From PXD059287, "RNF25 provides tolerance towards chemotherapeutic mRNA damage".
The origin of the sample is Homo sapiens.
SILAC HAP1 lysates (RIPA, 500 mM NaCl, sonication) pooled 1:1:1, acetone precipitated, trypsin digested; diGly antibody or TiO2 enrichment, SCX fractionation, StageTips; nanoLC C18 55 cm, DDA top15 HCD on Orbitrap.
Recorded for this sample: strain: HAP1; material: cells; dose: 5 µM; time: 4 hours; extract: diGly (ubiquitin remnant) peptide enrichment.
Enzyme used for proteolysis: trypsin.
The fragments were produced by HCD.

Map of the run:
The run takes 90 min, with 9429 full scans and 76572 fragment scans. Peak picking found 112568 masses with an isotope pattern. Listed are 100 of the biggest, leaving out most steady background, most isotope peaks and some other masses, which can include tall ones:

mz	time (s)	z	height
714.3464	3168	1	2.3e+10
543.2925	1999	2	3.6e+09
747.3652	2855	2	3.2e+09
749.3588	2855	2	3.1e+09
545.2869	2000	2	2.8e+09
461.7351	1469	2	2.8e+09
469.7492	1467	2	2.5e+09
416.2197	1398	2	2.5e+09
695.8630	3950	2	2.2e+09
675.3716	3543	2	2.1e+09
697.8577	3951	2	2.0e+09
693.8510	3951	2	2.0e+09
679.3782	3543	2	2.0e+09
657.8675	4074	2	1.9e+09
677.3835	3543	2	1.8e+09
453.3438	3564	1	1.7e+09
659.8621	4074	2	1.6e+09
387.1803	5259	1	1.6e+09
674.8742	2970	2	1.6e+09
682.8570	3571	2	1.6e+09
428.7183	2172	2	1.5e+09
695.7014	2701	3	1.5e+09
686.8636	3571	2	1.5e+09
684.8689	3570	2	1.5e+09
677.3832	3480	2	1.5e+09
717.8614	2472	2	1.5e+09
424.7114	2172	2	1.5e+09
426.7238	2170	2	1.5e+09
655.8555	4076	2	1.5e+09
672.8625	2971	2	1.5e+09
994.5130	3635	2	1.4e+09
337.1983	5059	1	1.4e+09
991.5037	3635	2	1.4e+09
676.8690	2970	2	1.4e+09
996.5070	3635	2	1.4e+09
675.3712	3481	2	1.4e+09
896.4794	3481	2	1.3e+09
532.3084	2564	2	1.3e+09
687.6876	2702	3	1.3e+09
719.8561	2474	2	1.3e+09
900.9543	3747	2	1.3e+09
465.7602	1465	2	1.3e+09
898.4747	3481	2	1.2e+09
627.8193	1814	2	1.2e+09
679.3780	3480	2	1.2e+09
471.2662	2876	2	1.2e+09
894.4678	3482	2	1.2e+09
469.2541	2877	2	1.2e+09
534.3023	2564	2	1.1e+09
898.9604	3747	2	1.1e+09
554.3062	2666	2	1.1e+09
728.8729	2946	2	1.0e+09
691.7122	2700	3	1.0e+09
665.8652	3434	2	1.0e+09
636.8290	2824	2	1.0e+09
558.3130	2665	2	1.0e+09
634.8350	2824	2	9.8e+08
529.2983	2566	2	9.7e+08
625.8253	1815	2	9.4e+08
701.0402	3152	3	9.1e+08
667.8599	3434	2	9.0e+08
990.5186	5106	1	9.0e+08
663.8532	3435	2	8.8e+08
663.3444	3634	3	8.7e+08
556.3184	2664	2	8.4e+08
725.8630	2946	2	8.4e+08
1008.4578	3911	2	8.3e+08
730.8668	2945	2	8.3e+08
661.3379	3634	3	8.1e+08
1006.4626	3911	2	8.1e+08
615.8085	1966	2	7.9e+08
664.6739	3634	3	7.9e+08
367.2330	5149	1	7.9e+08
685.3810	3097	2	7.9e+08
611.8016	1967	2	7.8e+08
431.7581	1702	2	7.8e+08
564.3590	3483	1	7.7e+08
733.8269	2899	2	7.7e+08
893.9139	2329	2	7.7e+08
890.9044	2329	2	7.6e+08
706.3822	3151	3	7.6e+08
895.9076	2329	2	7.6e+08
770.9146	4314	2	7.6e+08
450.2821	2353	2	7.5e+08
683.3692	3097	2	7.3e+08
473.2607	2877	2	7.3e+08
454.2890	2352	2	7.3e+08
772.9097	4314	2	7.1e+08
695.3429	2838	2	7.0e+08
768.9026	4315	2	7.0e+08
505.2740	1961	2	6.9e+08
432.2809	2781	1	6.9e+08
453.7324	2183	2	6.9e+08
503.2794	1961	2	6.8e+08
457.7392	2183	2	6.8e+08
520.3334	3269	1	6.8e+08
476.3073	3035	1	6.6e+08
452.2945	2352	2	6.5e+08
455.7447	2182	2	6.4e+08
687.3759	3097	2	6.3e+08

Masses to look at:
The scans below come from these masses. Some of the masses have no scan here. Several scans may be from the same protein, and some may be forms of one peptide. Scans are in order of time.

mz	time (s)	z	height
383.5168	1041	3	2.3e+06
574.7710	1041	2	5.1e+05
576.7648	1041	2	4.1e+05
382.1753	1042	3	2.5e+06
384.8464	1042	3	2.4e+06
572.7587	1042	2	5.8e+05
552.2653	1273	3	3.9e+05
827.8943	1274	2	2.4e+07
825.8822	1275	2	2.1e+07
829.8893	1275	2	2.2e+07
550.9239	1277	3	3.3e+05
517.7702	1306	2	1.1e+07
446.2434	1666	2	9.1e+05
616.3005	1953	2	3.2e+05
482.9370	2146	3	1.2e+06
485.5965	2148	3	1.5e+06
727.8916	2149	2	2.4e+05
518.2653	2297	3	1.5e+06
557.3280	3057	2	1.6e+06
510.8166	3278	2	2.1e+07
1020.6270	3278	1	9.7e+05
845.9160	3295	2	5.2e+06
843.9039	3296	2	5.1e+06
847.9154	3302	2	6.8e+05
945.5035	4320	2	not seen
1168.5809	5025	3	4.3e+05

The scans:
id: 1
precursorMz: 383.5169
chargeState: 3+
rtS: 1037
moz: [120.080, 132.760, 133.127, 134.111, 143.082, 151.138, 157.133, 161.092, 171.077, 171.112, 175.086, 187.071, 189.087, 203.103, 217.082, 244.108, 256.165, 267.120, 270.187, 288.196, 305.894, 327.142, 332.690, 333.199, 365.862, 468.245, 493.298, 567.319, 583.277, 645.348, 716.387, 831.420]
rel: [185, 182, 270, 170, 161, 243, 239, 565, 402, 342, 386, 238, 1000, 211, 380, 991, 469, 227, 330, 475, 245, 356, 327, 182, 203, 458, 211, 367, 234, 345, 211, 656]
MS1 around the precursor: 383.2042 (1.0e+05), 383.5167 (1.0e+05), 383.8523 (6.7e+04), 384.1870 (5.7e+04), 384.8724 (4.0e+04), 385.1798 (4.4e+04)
Putative peptide: TSEDADELHK(+4) - confident
From: Nuclear pore complex protein Nup50 (NUP50, Q9UKX7)
Fragment assignments: 133.13 y1-H2O+, 134.11 y1-NH3+, 151.14 y1+, 161.09 a2+, 171.08 b2-H2O+, 189.09 b2+, 270.19 y2-H2O+, 288.20 y2+, 645.35 y5+, 716.39 y6+, 831.42 y7+

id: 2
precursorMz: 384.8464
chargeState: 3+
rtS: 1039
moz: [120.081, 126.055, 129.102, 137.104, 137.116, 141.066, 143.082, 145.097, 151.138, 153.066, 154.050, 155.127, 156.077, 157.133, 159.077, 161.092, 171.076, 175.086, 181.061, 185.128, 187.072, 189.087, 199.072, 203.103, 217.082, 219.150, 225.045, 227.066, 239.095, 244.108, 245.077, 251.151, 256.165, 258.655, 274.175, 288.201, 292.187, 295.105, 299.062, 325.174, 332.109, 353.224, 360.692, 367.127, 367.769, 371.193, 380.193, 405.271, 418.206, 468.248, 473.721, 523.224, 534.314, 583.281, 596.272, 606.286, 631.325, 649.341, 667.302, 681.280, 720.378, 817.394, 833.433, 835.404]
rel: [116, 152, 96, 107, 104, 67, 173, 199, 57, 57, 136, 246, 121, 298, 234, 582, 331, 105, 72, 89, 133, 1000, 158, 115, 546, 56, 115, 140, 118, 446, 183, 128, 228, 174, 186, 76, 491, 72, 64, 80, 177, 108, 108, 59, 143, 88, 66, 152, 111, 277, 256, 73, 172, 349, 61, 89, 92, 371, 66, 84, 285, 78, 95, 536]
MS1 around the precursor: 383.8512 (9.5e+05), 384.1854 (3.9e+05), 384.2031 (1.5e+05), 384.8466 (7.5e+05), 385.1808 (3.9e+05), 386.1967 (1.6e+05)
Compared with scan 1, the neutral mass is about 3.99 Da heavier. The peaks in common include scan 1's b2+. Moved by the same mass: scan 1's y1+ to 155.13, y2+ to 292.19, y5+ to 649.34, y6+ to 720.38, y7+ to 835.40.
Putative peptide: TSEDADELHK(+8) - confident
From: Nuclear pore complex protein Nup50 (NUP50, Q9UKX7)
Fragment assignments: 137.12 y1-H2O+, 155.13 y1+, 159.08 int(DA-CO), 161.09 a2+, 171.08 b2-H2O+, 187.07 int(DA), 189.09 b2+, 199.07 int(SE-H2O), 217.08 int(SE), 227.07 int(ED-H2O), 245.08 int(ED), 251.15 int(LH), 258.66 y4-H2O++, 274.18 y2-H2O+, 292.19 y2+, 325.17 y5++, 332.11 int(SED), 360.69 y6++, 380.19 int(ELH), 405.27 y3+, 418.21 y7++, 473.72 y8-H2O++, 534.31 y4+, 631.33 y5-H2O+, 649.34 y5+, 720.38 y6+, 817.39 y7-H2O+, 835.40 y7+

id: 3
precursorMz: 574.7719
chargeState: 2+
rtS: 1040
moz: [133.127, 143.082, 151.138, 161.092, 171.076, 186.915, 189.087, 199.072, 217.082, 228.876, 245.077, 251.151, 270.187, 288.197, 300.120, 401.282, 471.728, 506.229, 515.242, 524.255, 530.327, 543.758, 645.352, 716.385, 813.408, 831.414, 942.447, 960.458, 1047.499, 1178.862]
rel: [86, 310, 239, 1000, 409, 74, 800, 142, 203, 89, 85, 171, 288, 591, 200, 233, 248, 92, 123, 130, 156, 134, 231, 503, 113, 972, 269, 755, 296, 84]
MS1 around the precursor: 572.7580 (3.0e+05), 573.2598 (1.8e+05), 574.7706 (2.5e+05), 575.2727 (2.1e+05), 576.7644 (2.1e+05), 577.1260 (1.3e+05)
Same neutral mass as scan 1, in a different charge state and at about the same time. Shared peaks include scan 1's b2+, y1+, y2+, y5+, y6+ and y7+.
Putative peptide: TSEDADELHK(+4) - confident
From: Nuclear pore complex protein Nup50 (NUP50, Q9UKX7)
Fragment assignments: 133.13 y1-H2O+, 151.14 y1+, 161.09 a2+, 171.08 b2-H2O+, 189.09 b2+, 199.07 int(SE-H2O), 217.08 int(SE), 245.08 int(ED), 251.15 int(LH), 270.19 y2-H2O+, 288.20 y2+, 300.12 b3-H2O+, 401.28 y3+, 471.73 y8-H2O++, 515.24 y9-H2O++, 524.26 y9++, 530.33 y4+, 645.35 y5+, 716.39 y6+, 813.41 y7-H2O+, 831.41 y7+, 942.45 y8-H2O+, 960.46 y8+, 1047.50 y9+

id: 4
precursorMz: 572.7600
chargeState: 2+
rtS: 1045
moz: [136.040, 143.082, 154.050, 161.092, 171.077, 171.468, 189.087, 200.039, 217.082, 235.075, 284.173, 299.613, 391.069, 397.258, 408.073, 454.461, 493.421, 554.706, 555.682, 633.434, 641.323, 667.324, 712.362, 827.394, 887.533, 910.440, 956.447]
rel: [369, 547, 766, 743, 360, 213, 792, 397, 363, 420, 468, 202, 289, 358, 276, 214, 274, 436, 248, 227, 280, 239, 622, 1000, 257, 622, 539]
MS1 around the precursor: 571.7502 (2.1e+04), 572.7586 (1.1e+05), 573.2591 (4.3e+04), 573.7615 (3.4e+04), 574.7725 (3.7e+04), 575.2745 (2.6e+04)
Relative to scan 1, the neutral mass is about 4.02 Da lighter. Recurring here: that scan's b2+. Moved by the same mass: scan 1's y2+ to 284.17, y5+ to 641.32, y6+ to 712.36, y7+ to 827.39.
Putative peptide: TSEDADELHK - confident
From: Nuclear pore complex protein Nup50 (NUP50, Q9UKX7)
Fragment assignments: 161.09 a2+, 171.08 b2-H2O+, 189.09 b2+, 217.08 int(SE), 284.17 y2+, 397.26 y3+, 641.32 y5+, 712.36 y6+, 827.39 y7+

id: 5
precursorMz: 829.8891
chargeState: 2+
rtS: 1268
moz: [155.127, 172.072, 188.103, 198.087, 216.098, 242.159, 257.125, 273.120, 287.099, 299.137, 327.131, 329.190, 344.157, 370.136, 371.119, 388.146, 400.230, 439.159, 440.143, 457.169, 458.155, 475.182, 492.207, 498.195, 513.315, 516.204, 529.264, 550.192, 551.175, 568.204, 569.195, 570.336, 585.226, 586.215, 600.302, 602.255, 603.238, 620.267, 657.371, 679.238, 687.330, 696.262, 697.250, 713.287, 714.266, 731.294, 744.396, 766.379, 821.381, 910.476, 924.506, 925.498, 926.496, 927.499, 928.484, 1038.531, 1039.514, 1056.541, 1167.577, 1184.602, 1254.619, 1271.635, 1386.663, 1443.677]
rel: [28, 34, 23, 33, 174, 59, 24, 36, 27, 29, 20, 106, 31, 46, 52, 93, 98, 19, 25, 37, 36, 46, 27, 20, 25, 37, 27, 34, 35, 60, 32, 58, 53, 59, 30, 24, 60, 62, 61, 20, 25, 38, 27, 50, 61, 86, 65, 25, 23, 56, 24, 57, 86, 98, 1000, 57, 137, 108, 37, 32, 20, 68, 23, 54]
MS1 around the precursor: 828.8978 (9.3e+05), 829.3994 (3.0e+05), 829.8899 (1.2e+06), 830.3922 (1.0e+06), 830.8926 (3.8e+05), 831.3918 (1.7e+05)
Putative peptide: TNGDSQQPSSSGLASSK(+8) - confident
From: Nuclear pore complex protein Nup50 (NUP50, Q9UKX7)
Fragment assignments: 155.13 y1+, 172.07 int(NG), 188.10 a2+, 198.09 b2-H2O+, 216.10 b2+, 242.16 y2+, 257.13 int(QQ), 273.12 b3+, 287.10 int(NGD), 329.19 y3+, 344.16 int(SQQ), 370.14 b4-H2O+, 371.12 b4-NH3+, 388.15 b4+, 400.23 y4+, 457.17 b5-H2O+, 458.16 b5-NH3+, 475.18 b5+, 513.32 y5+, 529.26 int(PSSSGL), 570.34 y6+, 585.23 b6-H2O+, 586.22 b6-NH3+, 603.24 b6+, 657.37 y7+, 713.29 b7-H2O+, 714.27 b7-NH3+, 731.29 b7+, 744.40 y8+, 821.38 parent-NH3++, 910.48 y10-H2O+, 928.48 y10+, 1038.53 y11-H2O+, 1039.51 y11-NH3+, 1056.54 y11+, 1167.58 y12-NH3+, 1184.60 y12+, 1254.62 y13-NH3+, 1271.64 y13+, 1386.66 y14+, 1443.68 y15+

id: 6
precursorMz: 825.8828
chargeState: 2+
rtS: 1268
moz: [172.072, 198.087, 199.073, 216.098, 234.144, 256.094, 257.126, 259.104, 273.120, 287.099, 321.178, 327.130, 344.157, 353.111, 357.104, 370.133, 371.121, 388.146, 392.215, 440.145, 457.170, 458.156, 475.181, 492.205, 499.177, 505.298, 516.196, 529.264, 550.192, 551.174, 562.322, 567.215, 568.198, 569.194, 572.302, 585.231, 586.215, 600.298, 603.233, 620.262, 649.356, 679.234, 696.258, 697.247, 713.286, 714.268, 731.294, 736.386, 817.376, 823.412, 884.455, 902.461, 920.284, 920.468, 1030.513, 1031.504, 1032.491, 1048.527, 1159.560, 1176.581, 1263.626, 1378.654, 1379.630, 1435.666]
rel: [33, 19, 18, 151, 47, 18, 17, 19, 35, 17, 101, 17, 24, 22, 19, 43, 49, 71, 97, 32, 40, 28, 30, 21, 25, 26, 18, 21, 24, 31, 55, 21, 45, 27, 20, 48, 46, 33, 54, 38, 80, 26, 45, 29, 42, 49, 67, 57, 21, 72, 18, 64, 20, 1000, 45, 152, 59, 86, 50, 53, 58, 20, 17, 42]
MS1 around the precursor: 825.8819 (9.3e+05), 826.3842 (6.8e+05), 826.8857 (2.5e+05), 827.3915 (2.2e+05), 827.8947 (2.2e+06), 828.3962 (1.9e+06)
Against scan 5, this peptide measures about 8.01 Da lighter. Shared peaks include that scan's b2+, b3+, b4+, b5+, b6+ and b7+. Moved by the same mass: that scan's y2+ to 234.14, y3+ to 321.18, y4+ to 392.22, y5+ to 505.30, y6+ to 562.32.
Putative peptide: TNGDSQQPSSSGLASSK - confident
From: Nuclear pore complex protein Nup50 (NUP50, Q9UKX7)
Fragment assignments: 172.07 int(NG), 198.09 b2-H2O+, 199.07 b2-NH3+, 216.10 b2+, 234.14 y2+, 256.09 b3-NH3+, 257.13 int(QQ), 273.12 b3+, 287.10 int(NGD), 321.18 y3+, 344.16 int(SQQ), 370.13 b4-H2O+, 371.12 b4-NH3+, 388.15 b4+, 392.22 y4+, 457.17 b5-H2O+, 458.16 b5-NH3+, 475.18 b5+, 505.30 y5+, 529.26 int(PSSSGL), 562.32 y6+, 585.23 b6-H2O+, 586.22 b6-NH3+, 603.23 b6+, 649.36 y7+, 713.29 b7-H2O+, 714.27 b7-NH3+, 731.29 b7+, 736.39 y8+, 817.38 parent-NH3++, 823.41 y9+, 902.46 y10-H2O+, 920.47 y10+, 1030.51 y11-H2O+, 1031.50 y11-NH3+, 1048.53 y11+, 1159.56 y12-NH3+, 1176.58 y12+, 1263.63 y13+, 1378.65 y14+, 1435.67 y15+

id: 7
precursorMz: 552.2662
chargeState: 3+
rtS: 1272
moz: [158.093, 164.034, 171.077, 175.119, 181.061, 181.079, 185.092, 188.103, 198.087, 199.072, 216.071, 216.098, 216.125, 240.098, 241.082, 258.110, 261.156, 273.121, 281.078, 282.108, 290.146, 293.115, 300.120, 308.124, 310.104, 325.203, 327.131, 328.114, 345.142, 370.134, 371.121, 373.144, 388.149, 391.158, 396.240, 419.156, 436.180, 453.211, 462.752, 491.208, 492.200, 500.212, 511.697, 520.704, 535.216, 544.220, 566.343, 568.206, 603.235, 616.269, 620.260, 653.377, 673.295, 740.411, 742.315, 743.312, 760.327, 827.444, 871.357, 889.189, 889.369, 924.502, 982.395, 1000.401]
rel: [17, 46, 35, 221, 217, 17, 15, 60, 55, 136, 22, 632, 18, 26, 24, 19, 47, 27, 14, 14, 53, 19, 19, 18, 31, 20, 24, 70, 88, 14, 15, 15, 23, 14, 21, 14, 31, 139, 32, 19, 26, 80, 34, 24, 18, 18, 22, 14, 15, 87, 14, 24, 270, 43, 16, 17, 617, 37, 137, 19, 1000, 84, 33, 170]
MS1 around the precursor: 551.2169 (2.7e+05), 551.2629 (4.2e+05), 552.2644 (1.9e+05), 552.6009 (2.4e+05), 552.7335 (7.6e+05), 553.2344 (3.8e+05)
Relative to scan 6, the neutral mass is about 4.03 Da heavier. The peaks in common include scan 6's b2+, b3+, b4+ and b6+. Shifted by that mass: scan 6's y3+ to 325.20, y4+ to 396.24, y6+ to 566.34, y7+ to 653.38, y8+ to 740.41.
Putative peptide: TNGDSQQPSSSGLASSK(+4) - confident
From: Nuclear pore complex protein Nup50 (NUP50, Q9UKX7)
Fragment assignments: 188.10 a2+, 198.09 b2-H2O+, 199.07 b2-NH3+, 216.10 b2+, 273.12 b3+, 325.20 y3+, 370.13 b4-H2O+, 371.12 b4-NH3+, 388.15 b4+, 396.24 y4+, 462.75 y10++, 566.34 y6+, 603.24 b6+, 653.38 y7+, 740.41 y8+, 827.44 y9+, 924.50 y10+

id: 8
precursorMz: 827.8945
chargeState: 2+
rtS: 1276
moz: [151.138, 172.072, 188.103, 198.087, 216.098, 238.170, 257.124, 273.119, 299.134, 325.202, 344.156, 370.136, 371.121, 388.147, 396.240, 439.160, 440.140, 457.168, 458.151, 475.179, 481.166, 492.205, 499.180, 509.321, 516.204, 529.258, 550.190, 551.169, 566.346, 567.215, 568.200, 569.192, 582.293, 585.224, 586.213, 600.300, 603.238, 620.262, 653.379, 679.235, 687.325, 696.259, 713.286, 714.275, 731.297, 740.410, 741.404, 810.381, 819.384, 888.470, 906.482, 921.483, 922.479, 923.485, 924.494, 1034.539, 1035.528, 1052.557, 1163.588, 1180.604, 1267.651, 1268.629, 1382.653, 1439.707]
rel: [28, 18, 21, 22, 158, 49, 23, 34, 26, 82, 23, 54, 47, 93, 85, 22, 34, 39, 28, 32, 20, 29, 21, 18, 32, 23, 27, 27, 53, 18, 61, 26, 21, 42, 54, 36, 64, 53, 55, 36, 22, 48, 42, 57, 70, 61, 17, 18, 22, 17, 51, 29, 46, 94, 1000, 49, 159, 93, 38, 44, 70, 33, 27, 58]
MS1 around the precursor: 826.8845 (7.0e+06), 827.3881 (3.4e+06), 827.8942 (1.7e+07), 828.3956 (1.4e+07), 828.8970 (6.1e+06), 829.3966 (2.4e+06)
Same neutral mass as scan 7, at another charge and at about the same time. Shared peaks include that scan's b4+, b6+, y3+, y4+, y6+, y7+, y8+ and y10+.
Putative peptide: TNGDSQQPSSSGLASSK(+4) - confident
From: Nuclear pore complex protein Nup50 (NUP50, Q9UKX7)
Fragment assignments: 151.14 y1+, 172.07 int(NG), 188.10 a2+, 198.09 b2-H2O+, 216.10 b2+, 238.17 y2+, 257.12 int(QQ), 273.12 b3+, 325.20 y3+, 344.16 int(SQQ), 370.14 b4-H2O+, 371.12 b4-NH3+, 388.15 b4+, 396.24 y4+, 457.17 b5-H2O+, 458.15 b5-NH3+, 475.18 b5+, 509.32 y5+, 529.26 int(PSSSGL), 566.35 y6+, 582.29 y12-NH3++, 585.22 b6-H2O+, 586.21 b6-NH3+, 603.24 b6+, 653.38 y7+, 713.29 b7-H2O+, 714.28 b7-NH3+, 731.30 b7+, 740.41 y8+, 819.38 parent-NH3++, 906.48 y10-H2O+, 924.49 y10+, 1034.54 y11-H2O+, 1035.53 y11-NH3+, 1052.56 y11+, 1163.59 y12-NH3+, 1180.60 y12+, 1267.65 y13+

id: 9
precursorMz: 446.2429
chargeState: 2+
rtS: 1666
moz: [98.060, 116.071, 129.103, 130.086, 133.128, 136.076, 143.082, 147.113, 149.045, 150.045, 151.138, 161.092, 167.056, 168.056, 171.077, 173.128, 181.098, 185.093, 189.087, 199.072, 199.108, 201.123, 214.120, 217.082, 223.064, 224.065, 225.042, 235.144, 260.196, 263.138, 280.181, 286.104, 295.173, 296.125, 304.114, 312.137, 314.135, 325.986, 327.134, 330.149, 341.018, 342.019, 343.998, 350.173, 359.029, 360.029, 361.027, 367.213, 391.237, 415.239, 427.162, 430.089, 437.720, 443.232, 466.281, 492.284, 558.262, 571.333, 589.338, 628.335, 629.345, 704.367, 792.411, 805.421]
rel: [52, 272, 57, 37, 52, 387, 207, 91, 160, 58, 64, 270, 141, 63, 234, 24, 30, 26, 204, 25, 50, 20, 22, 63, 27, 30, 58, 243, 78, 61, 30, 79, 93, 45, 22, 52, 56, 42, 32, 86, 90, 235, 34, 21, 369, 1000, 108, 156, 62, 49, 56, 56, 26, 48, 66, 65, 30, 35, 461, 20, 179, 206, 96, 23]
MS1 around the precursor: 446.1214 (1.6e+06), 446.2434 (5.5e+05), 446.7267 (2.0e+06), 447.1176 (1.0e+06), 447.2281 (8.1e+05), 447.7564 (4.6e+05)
Putative peptide: VYYVSEK(+4) - fairly confident
From: 60S ribosome subunit biogenesis protein NIP7 homolog (NIP7, Q9Y221)
Fragment assignments: 133.13 y1-H2O+, 136.08 Y immonium, 151.14 y1+, 235.14 a2+, 263.14 b2+, 280.18 y2+, 367.21 y3+, 466.28 y4+, 629.35 y5+, 792.41 y6+

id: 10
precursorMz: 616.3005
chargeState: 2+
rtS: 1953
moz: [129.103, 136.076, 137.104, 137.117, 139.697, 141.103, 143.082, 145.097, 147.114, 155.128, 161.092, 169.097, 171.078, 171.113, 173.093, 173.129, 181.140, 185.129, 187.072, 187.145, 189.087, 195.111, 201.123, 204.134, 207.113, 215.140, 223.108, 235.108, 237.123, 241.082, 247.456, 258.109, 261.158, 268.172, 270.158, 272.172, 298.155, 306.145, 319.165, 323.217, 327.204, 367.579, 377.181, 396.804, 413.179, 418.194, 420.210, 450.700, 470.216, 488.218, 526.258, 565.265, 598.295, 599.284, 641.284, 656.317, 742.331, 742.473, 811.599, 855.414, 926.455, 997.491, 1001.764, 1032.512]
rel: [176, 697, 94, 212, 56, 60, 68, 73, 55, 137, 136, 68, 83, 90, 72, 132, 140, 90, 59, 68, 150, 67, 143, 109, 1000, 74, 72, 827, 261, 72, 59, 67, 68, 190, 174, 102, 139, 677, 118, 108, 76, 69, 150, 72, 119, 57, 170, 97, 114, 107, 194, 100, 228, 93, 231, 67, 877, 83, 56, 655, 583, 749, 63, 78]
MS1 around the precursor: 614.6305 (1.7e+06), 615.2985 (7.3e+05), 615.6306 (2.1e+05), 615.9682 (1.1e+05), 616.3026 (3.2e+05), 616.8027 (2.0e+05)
Putative peptide: AYAALTDEESR(+6) - confident
From: Translocation protein SEC63 homolog (SEC63, Q9UGP8)
Fragment assignments: 136.08 Y immonium, 143.08 int(AA), 181.14 y1+, 185.13 int(AL), 187.15 int(LT-CO), 207.11 a2+, 215.14 int(LT), 235.11 b2+, 268.17 y2+, 306.15 b3+, 377.18 b4+, 526.26 y4+, 641.28 y5+, 742.33 y6+, 855.41 y7+, 926.46 y8+, 997.49 y9+

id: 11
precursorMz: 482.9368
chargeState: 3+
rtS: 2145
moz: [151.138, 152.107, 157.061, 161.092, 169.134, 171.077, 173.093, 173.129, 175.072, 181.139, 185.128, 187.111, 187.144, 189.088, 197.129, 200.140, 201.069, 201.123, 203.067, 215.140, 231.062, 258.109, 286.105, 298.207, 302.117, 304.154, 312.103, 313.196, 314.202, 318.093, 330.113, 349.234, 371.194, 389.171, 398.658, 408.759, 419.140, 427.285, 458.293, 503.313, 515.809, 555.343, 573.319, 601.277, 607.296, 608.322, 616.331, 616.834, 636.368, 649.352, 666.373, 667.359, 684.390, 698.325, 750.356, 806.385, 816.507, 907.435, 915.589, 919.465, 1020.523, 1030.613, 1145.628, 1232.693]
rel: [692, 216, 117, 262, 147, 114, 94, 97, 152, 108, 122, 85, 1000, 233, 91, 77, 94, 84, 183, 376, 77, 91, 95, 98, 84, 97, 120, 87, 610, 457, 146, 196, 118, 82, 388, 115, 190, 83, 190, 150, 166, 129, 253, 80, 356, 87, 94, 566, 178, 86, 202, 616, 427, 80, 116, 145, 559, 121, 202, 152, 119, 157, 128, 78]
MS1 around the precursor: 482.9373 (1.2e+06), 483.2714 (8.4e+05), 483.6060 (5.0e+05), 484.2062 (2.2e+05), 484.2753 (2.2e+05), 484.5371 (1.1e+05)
Putative peptide: LTSDDVK(+4)EQIYK(+4) - confident
From: Small ribosomal subunit protein uS15 (RPS13, P62277)
Fragment assignments: 151.14 y1+, 161.09 int(TS-CO), 171.08 int(TS-H2O), 175.07 int(SD-CO), 187.14 a2+, 189.09 int(TS), 197.13 b2-H2O+, 203.07 int(SD), 215.14 b2+, 231.06 int(DD), 258.11 int(EQ), 314.20 y2+, 318.09 int(SDD), 371.19 int(EQI), 408.76 y6++, 419.14 int(TSDD), 427.29 y3+, 458.29 y7++, 503.31 int(K(+4)EQI), 515.81 y8++, 555.34 y4+, 573.32 y9++, 608.32 y10-NH3++, 616.83 y10++, 666.37 y5-H2O+, 667.36 y11++, 684.39 y5+, 816.51 y6+, 915.59 y7+, 1020.52 b9+, 1030.61 y8+, 1145.63 y9+

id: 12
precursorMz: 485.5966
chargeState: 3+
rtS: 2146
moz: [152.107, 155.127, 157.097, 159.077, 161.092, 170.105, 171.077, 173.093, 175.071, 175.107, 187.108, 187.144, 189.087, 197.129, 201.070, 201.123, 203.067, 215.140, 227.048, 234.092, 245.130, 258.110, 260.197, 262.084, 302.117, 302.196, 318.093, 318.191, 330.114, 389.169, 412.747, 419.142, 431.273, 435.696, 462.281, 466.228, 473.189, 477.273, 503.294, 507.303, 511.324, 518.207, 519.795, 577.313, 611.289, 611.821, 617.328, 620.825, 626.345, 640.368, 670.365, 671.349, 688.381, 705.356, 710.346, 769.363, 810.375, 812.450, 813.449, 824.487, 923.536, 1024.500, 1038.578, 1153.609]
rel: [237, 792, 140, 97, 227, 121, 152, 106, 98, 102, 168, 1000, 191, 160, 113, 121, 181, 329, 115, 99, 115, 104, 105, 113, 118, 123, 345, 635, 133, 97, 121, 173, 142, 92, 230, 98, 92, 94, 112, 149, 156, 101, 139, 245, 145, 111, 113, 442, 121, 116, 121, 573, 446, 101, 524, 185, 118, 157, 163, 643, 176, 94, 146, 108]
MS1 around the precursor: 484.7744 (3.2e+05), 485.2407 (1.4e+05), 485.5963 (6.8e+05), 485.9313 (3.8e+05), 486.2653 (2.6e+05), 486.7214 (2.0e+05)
Against scan 11, this peptide measures about 7.98 Da heavier. Recurring here: scan 11's b2+. Shifted by that mass, divided by the ion's charge: scan 11's y6+ to 824.49, y6++ to 412.75, y7++ to 462.28, y8+ to 1038.58, y8++ to 519.80.
Putative peptide: LTSDDVK(+8)EQIYK(+8) - confident
From: Small ribosomal subunit protein uS15 (RPS13, P62277)
Fragment assignments: 155.13 y1+, 161.09 int(TS-CO), 171.08 int(TS-H2O), 175.07 int(SD-CO), 187.14 a2+, 189.09 int(TS), 197.13 b2-H2O+, 203.07 int(SD), 215.14 b2+, 258.11 int(EQ), 318.09 int(SDD), 318.19 y2+, 412.75 y6++, 419.14 int(TSDD), 431.27 y3+, 462.28 y7++, 507.30 int(K(+8)EQI), 519.80 y8++, 577.31 y9++, 611.82 y10-H2O++, 620.83 y10++, 670.37 y5-H2O+, 671.35 y11++, 688.38 y5+, 824.49 y6+, 1024.50 b9+, 1038.58 y8+, 1153.61 y9+

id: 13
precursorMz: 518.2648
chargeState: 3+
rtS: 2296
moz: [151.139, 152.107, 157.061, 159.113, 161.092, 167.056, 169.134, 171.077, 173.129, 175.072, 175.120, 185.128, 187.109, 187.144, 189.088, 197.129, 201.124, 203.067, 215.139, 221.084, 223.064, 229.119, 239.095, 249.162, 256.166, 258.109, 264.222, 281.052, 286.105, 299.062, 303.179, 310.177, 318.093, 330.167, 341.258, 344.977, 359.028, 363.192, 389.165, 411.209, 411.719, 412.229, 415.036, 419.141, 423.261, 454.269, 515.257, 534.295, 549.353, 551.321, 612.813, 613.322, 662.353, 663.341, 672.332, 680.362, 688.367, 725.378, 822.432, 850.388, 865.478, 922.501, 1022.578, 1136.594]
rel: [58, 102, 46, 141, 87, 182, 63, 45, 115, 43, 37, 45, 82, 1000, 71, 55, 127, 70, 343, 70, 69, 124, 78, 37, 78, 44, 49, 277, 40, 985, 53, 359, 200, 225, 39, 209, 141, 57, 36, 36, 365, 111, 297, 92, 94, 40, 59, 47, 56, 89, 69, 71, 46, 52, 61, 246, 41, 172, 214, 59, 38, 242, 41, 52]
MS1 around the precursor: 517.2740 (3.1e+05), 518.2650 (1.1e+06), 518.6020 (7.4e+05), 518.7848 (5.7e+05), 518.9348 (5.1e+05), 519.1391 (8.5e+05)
Compared with scan 12, the neutral mass is about 98.00 Da heavier. Recurring here: scan 12's b2+. Moved by the same mass: that scan's y6+ to 922.50, y8+ to 1136.59.
Putative peptide: LTSDDVK(gg)EQIYK - confident
From: Small ribosomal subunit protein uS15 (RPS13, P62277)
Fragment assignments: 187.14 a2+, 197.13 b2-H2O+, 215.14 b2+, 310.18 y2+, 318.09 int(SDD), 419.14 int(TSDD), 423.26 y3+, 534.30 y4-NH3+, 551.32 y4+, 662.35 y5-H2O+, 663.34 y5-NH3+, 680.36 y5+, 922.50 y6+, 1136.59 y8+

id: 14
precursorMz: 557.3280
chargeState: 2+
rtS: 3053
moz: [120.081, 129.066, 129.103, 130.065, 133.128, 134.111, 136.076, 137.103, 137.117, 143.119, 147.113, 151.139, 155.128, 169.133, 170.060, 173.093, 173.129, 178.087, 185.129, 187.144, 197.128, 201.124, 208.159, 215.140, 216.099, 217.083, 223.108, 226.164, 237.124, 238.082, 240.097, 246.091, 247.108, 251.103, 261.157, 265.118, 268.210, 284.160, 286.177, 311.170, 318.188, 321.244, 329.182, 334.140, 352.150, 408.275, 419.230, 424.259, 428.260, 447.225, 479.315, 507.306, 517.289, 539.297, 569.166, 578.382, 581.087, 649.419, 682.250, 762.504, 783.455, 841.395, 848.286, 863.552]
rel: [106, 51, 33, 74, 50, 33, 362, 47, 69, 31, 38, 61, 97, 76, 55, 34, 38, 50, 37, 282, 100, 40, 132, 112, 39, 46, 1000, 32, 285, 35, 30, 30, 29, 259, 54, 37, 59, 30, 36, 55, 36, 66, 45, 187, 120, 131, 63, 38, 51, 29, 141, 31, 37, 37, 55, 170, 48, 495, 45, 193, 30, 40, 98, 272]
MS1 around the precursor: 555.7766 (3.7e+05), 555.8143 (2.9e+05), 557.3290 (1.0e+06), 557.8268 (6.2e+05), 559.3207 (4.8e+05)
Putative peptide: SYTIAVASLGK(+4) - confident
From: Alpha-galactosidase A (GLA, P06280)
Fragment assignments: 133.13 y1-H2O+, 134.11 y1-NH3+, 136.08 Y immonium, 151.14 y1+, 173.13 int(SL-CO), 185.13 int(IA), 187.14 int(TI-CO), 197.13 int(TI-H2O), 201.12 int(SL), 208.16 y2+, 215.14 int(TI), 223.11 a2+, 237.12 int(YT-CO), 247.11 int(YT-H2O), 251.10 b2+, 265.12 int(YT), 286.18 int(TIA), 321.24 y3+, 329.18 int(AVAS), 334.14 b3-H2O+, 352.15 b3+, 408.28 y4+, 447.23 b4-H2O+, 479.32 y5+, 578.38 y6+, 649.42 y7+, 762.50 y8+, 863.55 y9+

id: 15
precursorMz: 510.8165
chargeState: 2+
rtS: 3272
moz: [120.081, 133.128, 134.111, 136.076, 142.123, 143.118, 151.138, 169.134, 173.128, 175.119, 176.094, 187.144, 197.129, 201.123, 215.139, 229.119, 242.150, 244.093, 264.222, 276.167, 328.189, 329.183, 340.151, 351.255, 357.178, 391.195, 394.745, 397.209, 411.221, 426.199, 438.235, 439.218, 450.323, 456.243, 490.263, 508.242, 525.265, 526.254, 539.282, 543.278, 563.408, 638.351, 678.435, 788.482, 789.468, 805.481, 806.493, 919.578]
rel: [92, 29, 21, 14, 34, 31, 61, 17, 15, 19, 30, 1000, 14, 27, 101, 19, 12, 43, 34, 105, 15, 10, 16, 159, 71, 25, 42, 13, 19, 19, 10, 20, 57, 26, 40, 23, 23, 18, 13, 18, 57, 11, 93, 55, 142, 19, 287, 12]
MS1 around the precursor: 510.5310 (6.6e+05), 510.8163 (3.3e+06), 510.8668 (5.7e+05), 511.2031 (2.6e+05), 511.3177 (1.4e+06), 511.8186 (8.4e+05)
Putative peptide: TIQDLVSLK(+4) - confident
From: Translocation protein SEC63 homolog (SEC63, Q9UGP8)
Fragment assignments: 133.13 y1-H2O+, 134.11 y1-NH3+, 151.14 y1+, 173.13 int(SL-CO), 187.14 a2+, 197.13 b2-H2O+, 201.12 int(SL), 215.14 b2+, 229.12 int(DL), 242.15 int(IQ), 244.09 int(QD), 264.22 y2+, 328.19 int(DLV), 351.26 y3+, 357.18 int(IQD), 394.75 y7-H2O++, 450.32 y4+, 456.24 int(QDLV), 563.41 y5+, 678.44 y6+, 788.48 y7-H2O+, 789.47 y7-NH3+, 806.49 y7+, 919.58 y8+

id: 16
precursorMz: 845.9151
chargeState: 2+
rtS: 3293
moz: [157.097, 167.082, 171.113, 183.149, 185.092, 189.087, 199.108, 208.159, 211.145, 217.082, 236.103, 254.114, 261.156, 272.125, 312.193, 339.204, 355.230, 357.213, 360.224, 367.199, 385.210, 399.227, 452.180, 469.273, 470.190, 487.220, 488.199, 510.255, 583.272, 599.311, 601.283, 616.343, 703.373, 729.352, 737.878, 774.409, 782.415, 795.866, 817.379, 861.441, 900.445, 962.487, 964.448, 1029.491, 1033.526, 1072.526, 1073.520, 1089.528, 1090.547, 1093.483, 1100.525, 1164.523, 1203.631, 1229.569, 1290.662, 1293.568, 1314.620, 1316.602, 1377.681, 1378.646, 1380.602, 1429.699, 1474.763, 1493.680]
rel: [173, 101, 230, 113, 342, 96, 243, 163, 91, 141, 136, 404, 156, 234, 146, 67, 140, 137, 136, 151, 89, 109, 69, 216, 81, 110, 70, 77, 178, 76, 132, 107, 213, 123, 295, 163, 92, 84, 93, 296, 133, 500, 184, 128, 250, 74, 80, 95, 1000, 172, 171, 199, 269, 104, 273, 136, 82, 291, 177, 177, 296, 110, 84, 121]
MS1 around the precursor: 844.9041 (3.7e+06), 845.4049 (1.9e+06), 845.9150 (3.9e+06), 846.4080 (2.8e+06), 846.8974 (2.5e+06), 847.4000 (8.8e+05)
Putative peptide: TDPSSLGATSASFNFGK(+4) - confident
From: Nuclear pore complex protein Nup50 (NUP50, Q9UKX7)
Fragment assignments: 157.10 int(PS-CO), 167.08 int(PS-H2O), 171.11 int(LG), 185.09 int(PS), 189.09 a2+, 208.16 y2+, 217.08 b2+, 254.11 int(PSS-H2O), 272.13 int(PSS), 355.23 y3+, 385.21 int(PSSL), 469.27 y4+, 470.19 b5-H2O+, 488.20 b5+, 583.27 b6-H2O+, 599.31 y5-NH3+, 601.28 b6+, 616.34 y5+, 703.37 y6+, 737.88 y15++, 774.41 y7+, 861.44 y8+, 962.49 y9+, 1033.53 y10+, 1073.52 y11-NH3+, 1090.55 y11+, 1203.63 y12+, 1290.66 y13+

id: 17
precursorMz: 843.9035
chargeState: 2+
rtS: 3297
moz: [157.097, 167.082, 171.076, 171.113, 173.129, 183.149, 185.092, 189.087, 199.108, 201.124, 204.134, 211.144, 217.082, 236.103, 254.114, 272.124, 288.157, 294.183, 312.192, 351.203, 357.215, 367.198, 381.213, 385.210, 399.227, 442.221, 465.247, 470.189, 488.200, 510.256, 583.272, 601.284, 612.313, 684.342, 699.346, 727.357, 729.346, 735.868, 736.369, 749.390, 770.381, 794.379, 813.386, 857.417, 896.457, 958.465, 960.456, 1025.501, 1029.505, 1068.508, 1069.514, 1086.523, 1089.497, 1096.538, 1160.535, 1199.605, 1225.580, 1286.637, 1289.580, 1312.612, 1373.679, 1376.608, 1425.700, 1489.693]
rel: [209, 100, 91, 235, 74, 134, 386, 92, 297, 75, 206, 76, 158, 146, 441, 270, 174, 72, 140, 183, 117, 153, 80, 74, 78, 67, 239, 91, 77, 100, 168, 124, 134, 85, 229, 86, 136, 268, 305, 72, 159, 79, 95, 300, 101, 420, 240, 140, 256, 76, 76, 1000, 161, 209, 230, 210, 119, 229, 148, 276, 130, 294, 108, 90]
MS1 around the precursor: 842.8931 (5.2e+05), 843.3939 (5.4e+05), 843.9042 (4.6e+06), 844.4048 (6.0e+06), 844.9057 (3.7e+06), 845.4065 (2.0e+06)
Against scan 16, this peptide measures about 4.02 Da lighter. Shared peaks include that scan's b2+, b5+ and b6+. Moved by the same mass: that scan's y2+ to 204.13, y3+ to 351.20, y4+ to 465.25, y5+ to 612.31, y6+ to 699.35.
Putative peptide: TDPSSLGATSASFNFGK - confident
From: Nuclear pore complex protein Nup50 (NUP50, Q9UKX7)
Fragment assignments: 157.10 int(PS-CO), 167.08 int(PS-H2O), 171.11 int(LG), 173.13 int(SL-CO), 185.09 int(PS), 189.09 a2+, 201.12 int(SL), 204.13 y2+, 217.08 b2+, 254.11 int(PSS-H2O), 272.12 int(PSS), 288.16 int(SSL), 351.20 y3+, 385.21 int(PSSL), 465.25 y4+, 470.19 b5-H2O+, 488.20 b5+, 583.27 b6-H2O+, 601.28 b6+, 612.31 y5+, 699.35 y6+, 727.36 y15-NH3++, 729.35 b8+, 735.87 y15++, 736.37 y15++ M+1, 770.38 y7+, 857.42 y8+, 958.47 y9+, 1029.51 y10+, 1068.51 y11-H2O+, 1069.51 y11-H2O+ M+1, 1086.52 y11+, 1199.61 y12+, 1286.64 y13+, 1373.68 y14+

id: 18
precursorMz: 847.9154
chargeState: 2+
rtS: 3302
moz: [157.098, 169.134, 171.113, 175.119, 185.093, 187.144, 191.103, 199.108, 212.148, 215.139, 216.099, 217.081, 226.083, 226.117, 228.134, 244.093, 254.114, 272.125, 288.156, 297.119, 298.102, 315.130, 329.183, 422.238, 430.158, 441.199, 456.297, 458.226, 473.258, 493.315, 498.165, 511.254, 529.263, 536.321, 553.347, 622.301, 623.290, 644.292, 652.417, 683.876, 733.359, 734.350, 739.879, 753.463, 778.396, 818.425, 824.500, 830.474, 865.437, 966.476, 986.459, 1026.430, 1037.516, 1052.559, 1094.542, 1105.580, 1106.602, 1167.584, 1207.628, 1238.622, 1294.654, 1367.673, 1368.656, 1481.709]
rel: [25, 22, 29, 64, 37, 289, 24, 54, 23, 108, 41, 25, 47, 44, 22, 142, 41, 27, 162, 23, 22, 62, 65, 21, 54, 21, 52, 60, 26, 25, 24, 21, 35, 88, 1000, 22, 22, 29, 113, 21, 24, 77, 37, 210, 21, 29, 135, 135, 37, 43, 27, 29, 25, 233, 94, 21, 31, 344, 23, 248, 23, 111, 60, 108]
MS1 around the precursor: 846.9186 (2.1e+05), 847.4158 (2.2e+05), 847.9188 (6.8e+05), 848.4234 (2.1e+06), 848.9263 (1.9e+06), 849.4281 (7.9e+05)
Against scan 17, the neutral mass is about 8.02 Da heavier. Recurring here: that scan's b2+. Moved by the same mass: scan 17's y4+ to 473.26, y7+ to 778.40, y8+ to 865.44, y9+ to 966.48, y10+ to 1037.52.
Putative peptide: TDPSSLGATSASFNFGK(+8) - fairly confident
From: Nuclear pore complex protein Nup50 (NUP50, Q9UKX7)
Fragment assignments: 212.15 y2+, 217.08 b2+, 473.26 y4+, 739.88 y15++, 778.40 y7+, 865.44 y8+, 966.48 y9+, 1037.52 y10+, 1094.54 y11+, 1207.63 y12+, 1294.65 y13+

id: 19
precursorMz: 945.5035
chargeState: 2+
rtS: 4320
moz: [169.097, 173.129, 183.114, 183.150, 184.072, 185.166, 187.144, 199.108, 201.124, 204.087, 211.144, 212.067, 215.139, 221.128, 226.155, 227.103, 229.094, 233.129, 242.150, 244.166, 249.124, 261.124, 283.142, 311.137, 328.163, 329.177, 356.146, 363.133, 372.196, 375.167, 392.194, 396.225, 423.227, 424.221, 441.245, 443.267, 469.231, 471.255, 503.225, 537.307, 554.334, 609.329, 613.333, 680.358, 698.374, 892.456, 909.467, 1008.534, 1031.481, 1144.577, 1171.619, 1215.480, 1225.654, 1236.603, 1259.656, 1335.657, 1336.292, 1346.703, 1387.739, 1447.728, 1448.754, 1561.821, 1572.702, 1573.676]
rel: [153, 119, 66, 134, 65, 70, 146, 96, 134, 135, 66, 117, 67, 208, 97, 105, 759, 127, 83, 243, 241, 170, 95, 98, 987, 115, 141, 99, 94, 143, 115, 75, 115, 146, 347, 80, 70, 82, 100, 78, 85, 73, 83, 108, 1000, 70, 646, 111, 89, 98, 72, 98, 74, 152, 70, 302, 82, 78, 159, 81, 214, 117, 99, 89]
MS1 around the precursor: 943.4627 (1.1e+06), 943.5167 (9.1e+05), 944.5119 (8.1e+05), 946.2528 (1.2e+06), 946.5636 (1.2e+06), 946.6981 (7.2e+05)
Putative peptide: NNVLIVC[+125.0477]VPNPPIDEK via the M+1 peak - fairly confident
From: Nuclear pore complex protein Nup50 (NUP50, Q9UKX7)
Fragment assignments: 183.15 int(PI-CO), 211.14 int(PI), 212.07 b2-NH3+, 229.09 b2+, 311.14 b3-NH3+, 328.16 b3+, 423.23 b4-H2O+, 424.22 b4-NH3+, 441.25 b4+, 537.31 b5-NH3+, 554.33 b5+, 680.36 y6-H2O+, 698.37 y6+, 892.46 y8-NH3+, 909.47 y8+, 1008.53 y9+, 1236.60 y10+, 1335.66 y11+, 1448.75 y12+, 1561.82 y13+

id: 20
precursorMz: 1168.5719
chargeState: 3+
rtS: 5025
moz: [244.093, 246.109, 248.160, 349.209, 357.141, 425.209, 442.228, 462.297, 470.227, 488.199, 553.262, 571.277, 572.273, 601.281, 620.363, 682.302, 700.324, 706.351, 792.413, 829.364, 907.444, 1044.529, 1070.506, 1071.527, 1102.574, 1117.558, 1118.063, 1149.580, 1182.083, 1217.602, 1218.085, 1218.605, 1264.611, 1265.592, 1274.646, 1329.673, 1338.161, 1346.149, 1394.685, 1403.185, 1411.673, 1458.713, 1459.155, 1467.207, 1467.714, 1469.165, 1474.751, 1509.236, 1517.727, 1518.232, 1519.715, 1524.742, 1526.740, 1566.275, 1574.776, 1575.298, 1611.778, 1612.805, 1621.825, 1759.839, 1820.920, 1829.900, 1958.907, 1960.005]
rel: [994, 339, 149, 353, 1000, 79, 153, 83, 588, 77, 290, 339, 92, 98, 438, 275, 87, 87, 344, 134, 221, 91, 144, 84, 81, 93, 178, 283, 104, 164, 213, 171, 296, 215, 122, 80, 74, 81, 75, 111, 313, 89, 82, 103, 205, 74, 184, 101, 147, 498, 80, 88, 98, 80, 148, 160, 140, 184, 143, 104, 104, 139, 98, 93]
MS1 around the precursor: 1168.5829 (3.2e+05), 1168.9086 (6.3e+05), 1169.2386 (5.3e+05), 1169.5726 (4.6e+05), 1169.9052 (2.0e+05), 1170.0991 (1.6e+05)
Putative peptide: (ac)-ADQLTEEQIAEFKEAFSLFDK(gg)DGDGTITTK - fairly confident
From: Calmodulin-1 (CALM1, P0DP23)
Fragment assignments: 244.09 int(DQ), 248.16 y2+, 349.21 y3+, 357.14 b3+, 462.30 y4+, 470.23 b4+, 488.20 int(TEEQ), 553.26 b5-H2O+, 571.28 b5+, 620.36 y6+, 682.30 b6-H2O+, 700.32 b6+, 706.35 y12++, 792.41 y8+, 829.36 b7+, 907.44 y9+, 1070.51 b9+, 1117.56 y19++, 1118.06 y19++ M+1, 1149.58 y10+, 1182.08 y20++, 1217.60 y21++, 1264.61 y11+, 1329.67 y23-NH3++, 1338.16 y23++, 1411.67 y12+, 1458.71 y25-NH3++, 1467.21 y25++, 1467.71 y25++ M+1, 1509.24 y26-NH3++, 1517.73 y26++, 1518.23 y26++ M+1, 1524.74 y13+, 1611.78 y14+, 1829.90 y16+, 1958.91 y17+

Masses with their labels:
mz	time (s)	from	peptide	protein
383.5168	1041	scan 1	TSEDADELHK(+4)	NUP50
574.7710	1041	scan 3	TSEDADELHK(+4)	NUP50
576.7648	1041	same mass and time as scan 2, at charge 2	TSEDADELHK(+8)	NUP50
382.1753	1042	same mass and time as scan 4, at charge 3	TSEDADELHK	NUP50
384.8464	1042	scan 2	TSEDADELHK(+8)	NUP50
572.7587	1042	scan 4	TSEDADELHK	NUP50
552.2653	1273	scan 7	TNGDSQQPSSSGLASSK(+4)	NUP50
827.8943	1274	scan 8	TNGDSQQPSSSGLASSK(+4)	NUP50
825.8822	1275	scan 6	TNGDSQQPSSSGLASSK	NUP50
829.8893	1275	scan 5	TNGDSQQPSSSGLASSK(+8)	NUP50
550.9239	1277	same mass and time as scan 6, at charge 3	TNGDSQQPSSSGLASSK	NUP50
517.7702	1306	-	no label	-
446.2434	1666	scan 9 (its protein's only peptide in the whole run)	VYYVSEK(+4)	NIP7 (rests on one peptide)
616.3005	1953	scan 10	AYAALTDEESR(+6)	SEC63
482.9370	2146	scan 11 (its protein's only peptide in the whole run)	LTSDDVK(+4)EQIYK(+4)	RPS13 (rests on one peptide)
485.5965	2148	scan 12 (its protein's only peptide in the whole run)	LTSDDVK(+8)EQIYK(+8)	RPS13 (rests on one peptide)
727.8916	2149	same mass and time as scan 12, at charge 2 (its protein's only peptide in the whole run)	LTSDDVK(+8)EQIYK(+8)	RPS13 (rests on one peptide)
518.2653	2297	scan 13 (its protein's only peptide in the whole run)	LTSDDVK(gg)EQIYK	RPS13 (rests on one peptide)
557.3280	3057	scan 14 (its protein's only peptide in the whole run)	SYTIAVASLGK(+4)	GLA (rests on one peptide)
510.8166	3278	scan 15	TIQDLVSLK(+4)	SEC63
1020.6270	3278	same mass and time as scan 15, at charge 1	TIQDLVSLK(+4)	SEC63
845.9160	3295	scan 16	TDPSSLGATSASFNFGK(+4)	NUP50
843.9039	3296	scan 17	TDPSSLGATSASFNFGK	NUP50
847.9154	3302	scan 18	TDPSSLGATSASFNFGK(+8)	NUP50
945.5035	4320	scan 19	NNVLIVC[+125.0477]VPNPPIDEK via the M+1 peak	NUP50
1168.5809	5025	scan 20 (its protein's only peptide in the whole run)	(ac)-ADQLTEEQIAEFKEAFSLFDK(gg)DGDGTITTK	CALM1 (rests on one peptide)

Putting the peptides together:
- Scans 1, 2, 3, 4, 5, 6, 7, 8, 16, 17, 18 and 19: 4 peptides of Nuclear pore complex protein Nup50 (NUP50, Q9UKX7). These scans cover residues 133-149, 259-275, 422-437 and 451-460 of its 468 residues.
- Scans 10 and 15: 2 peptides of Translocation protein SEC63 homolog (SEC63, Q9UGP8). These scans cover residues 148-158 and 408-416 of its 760 residues.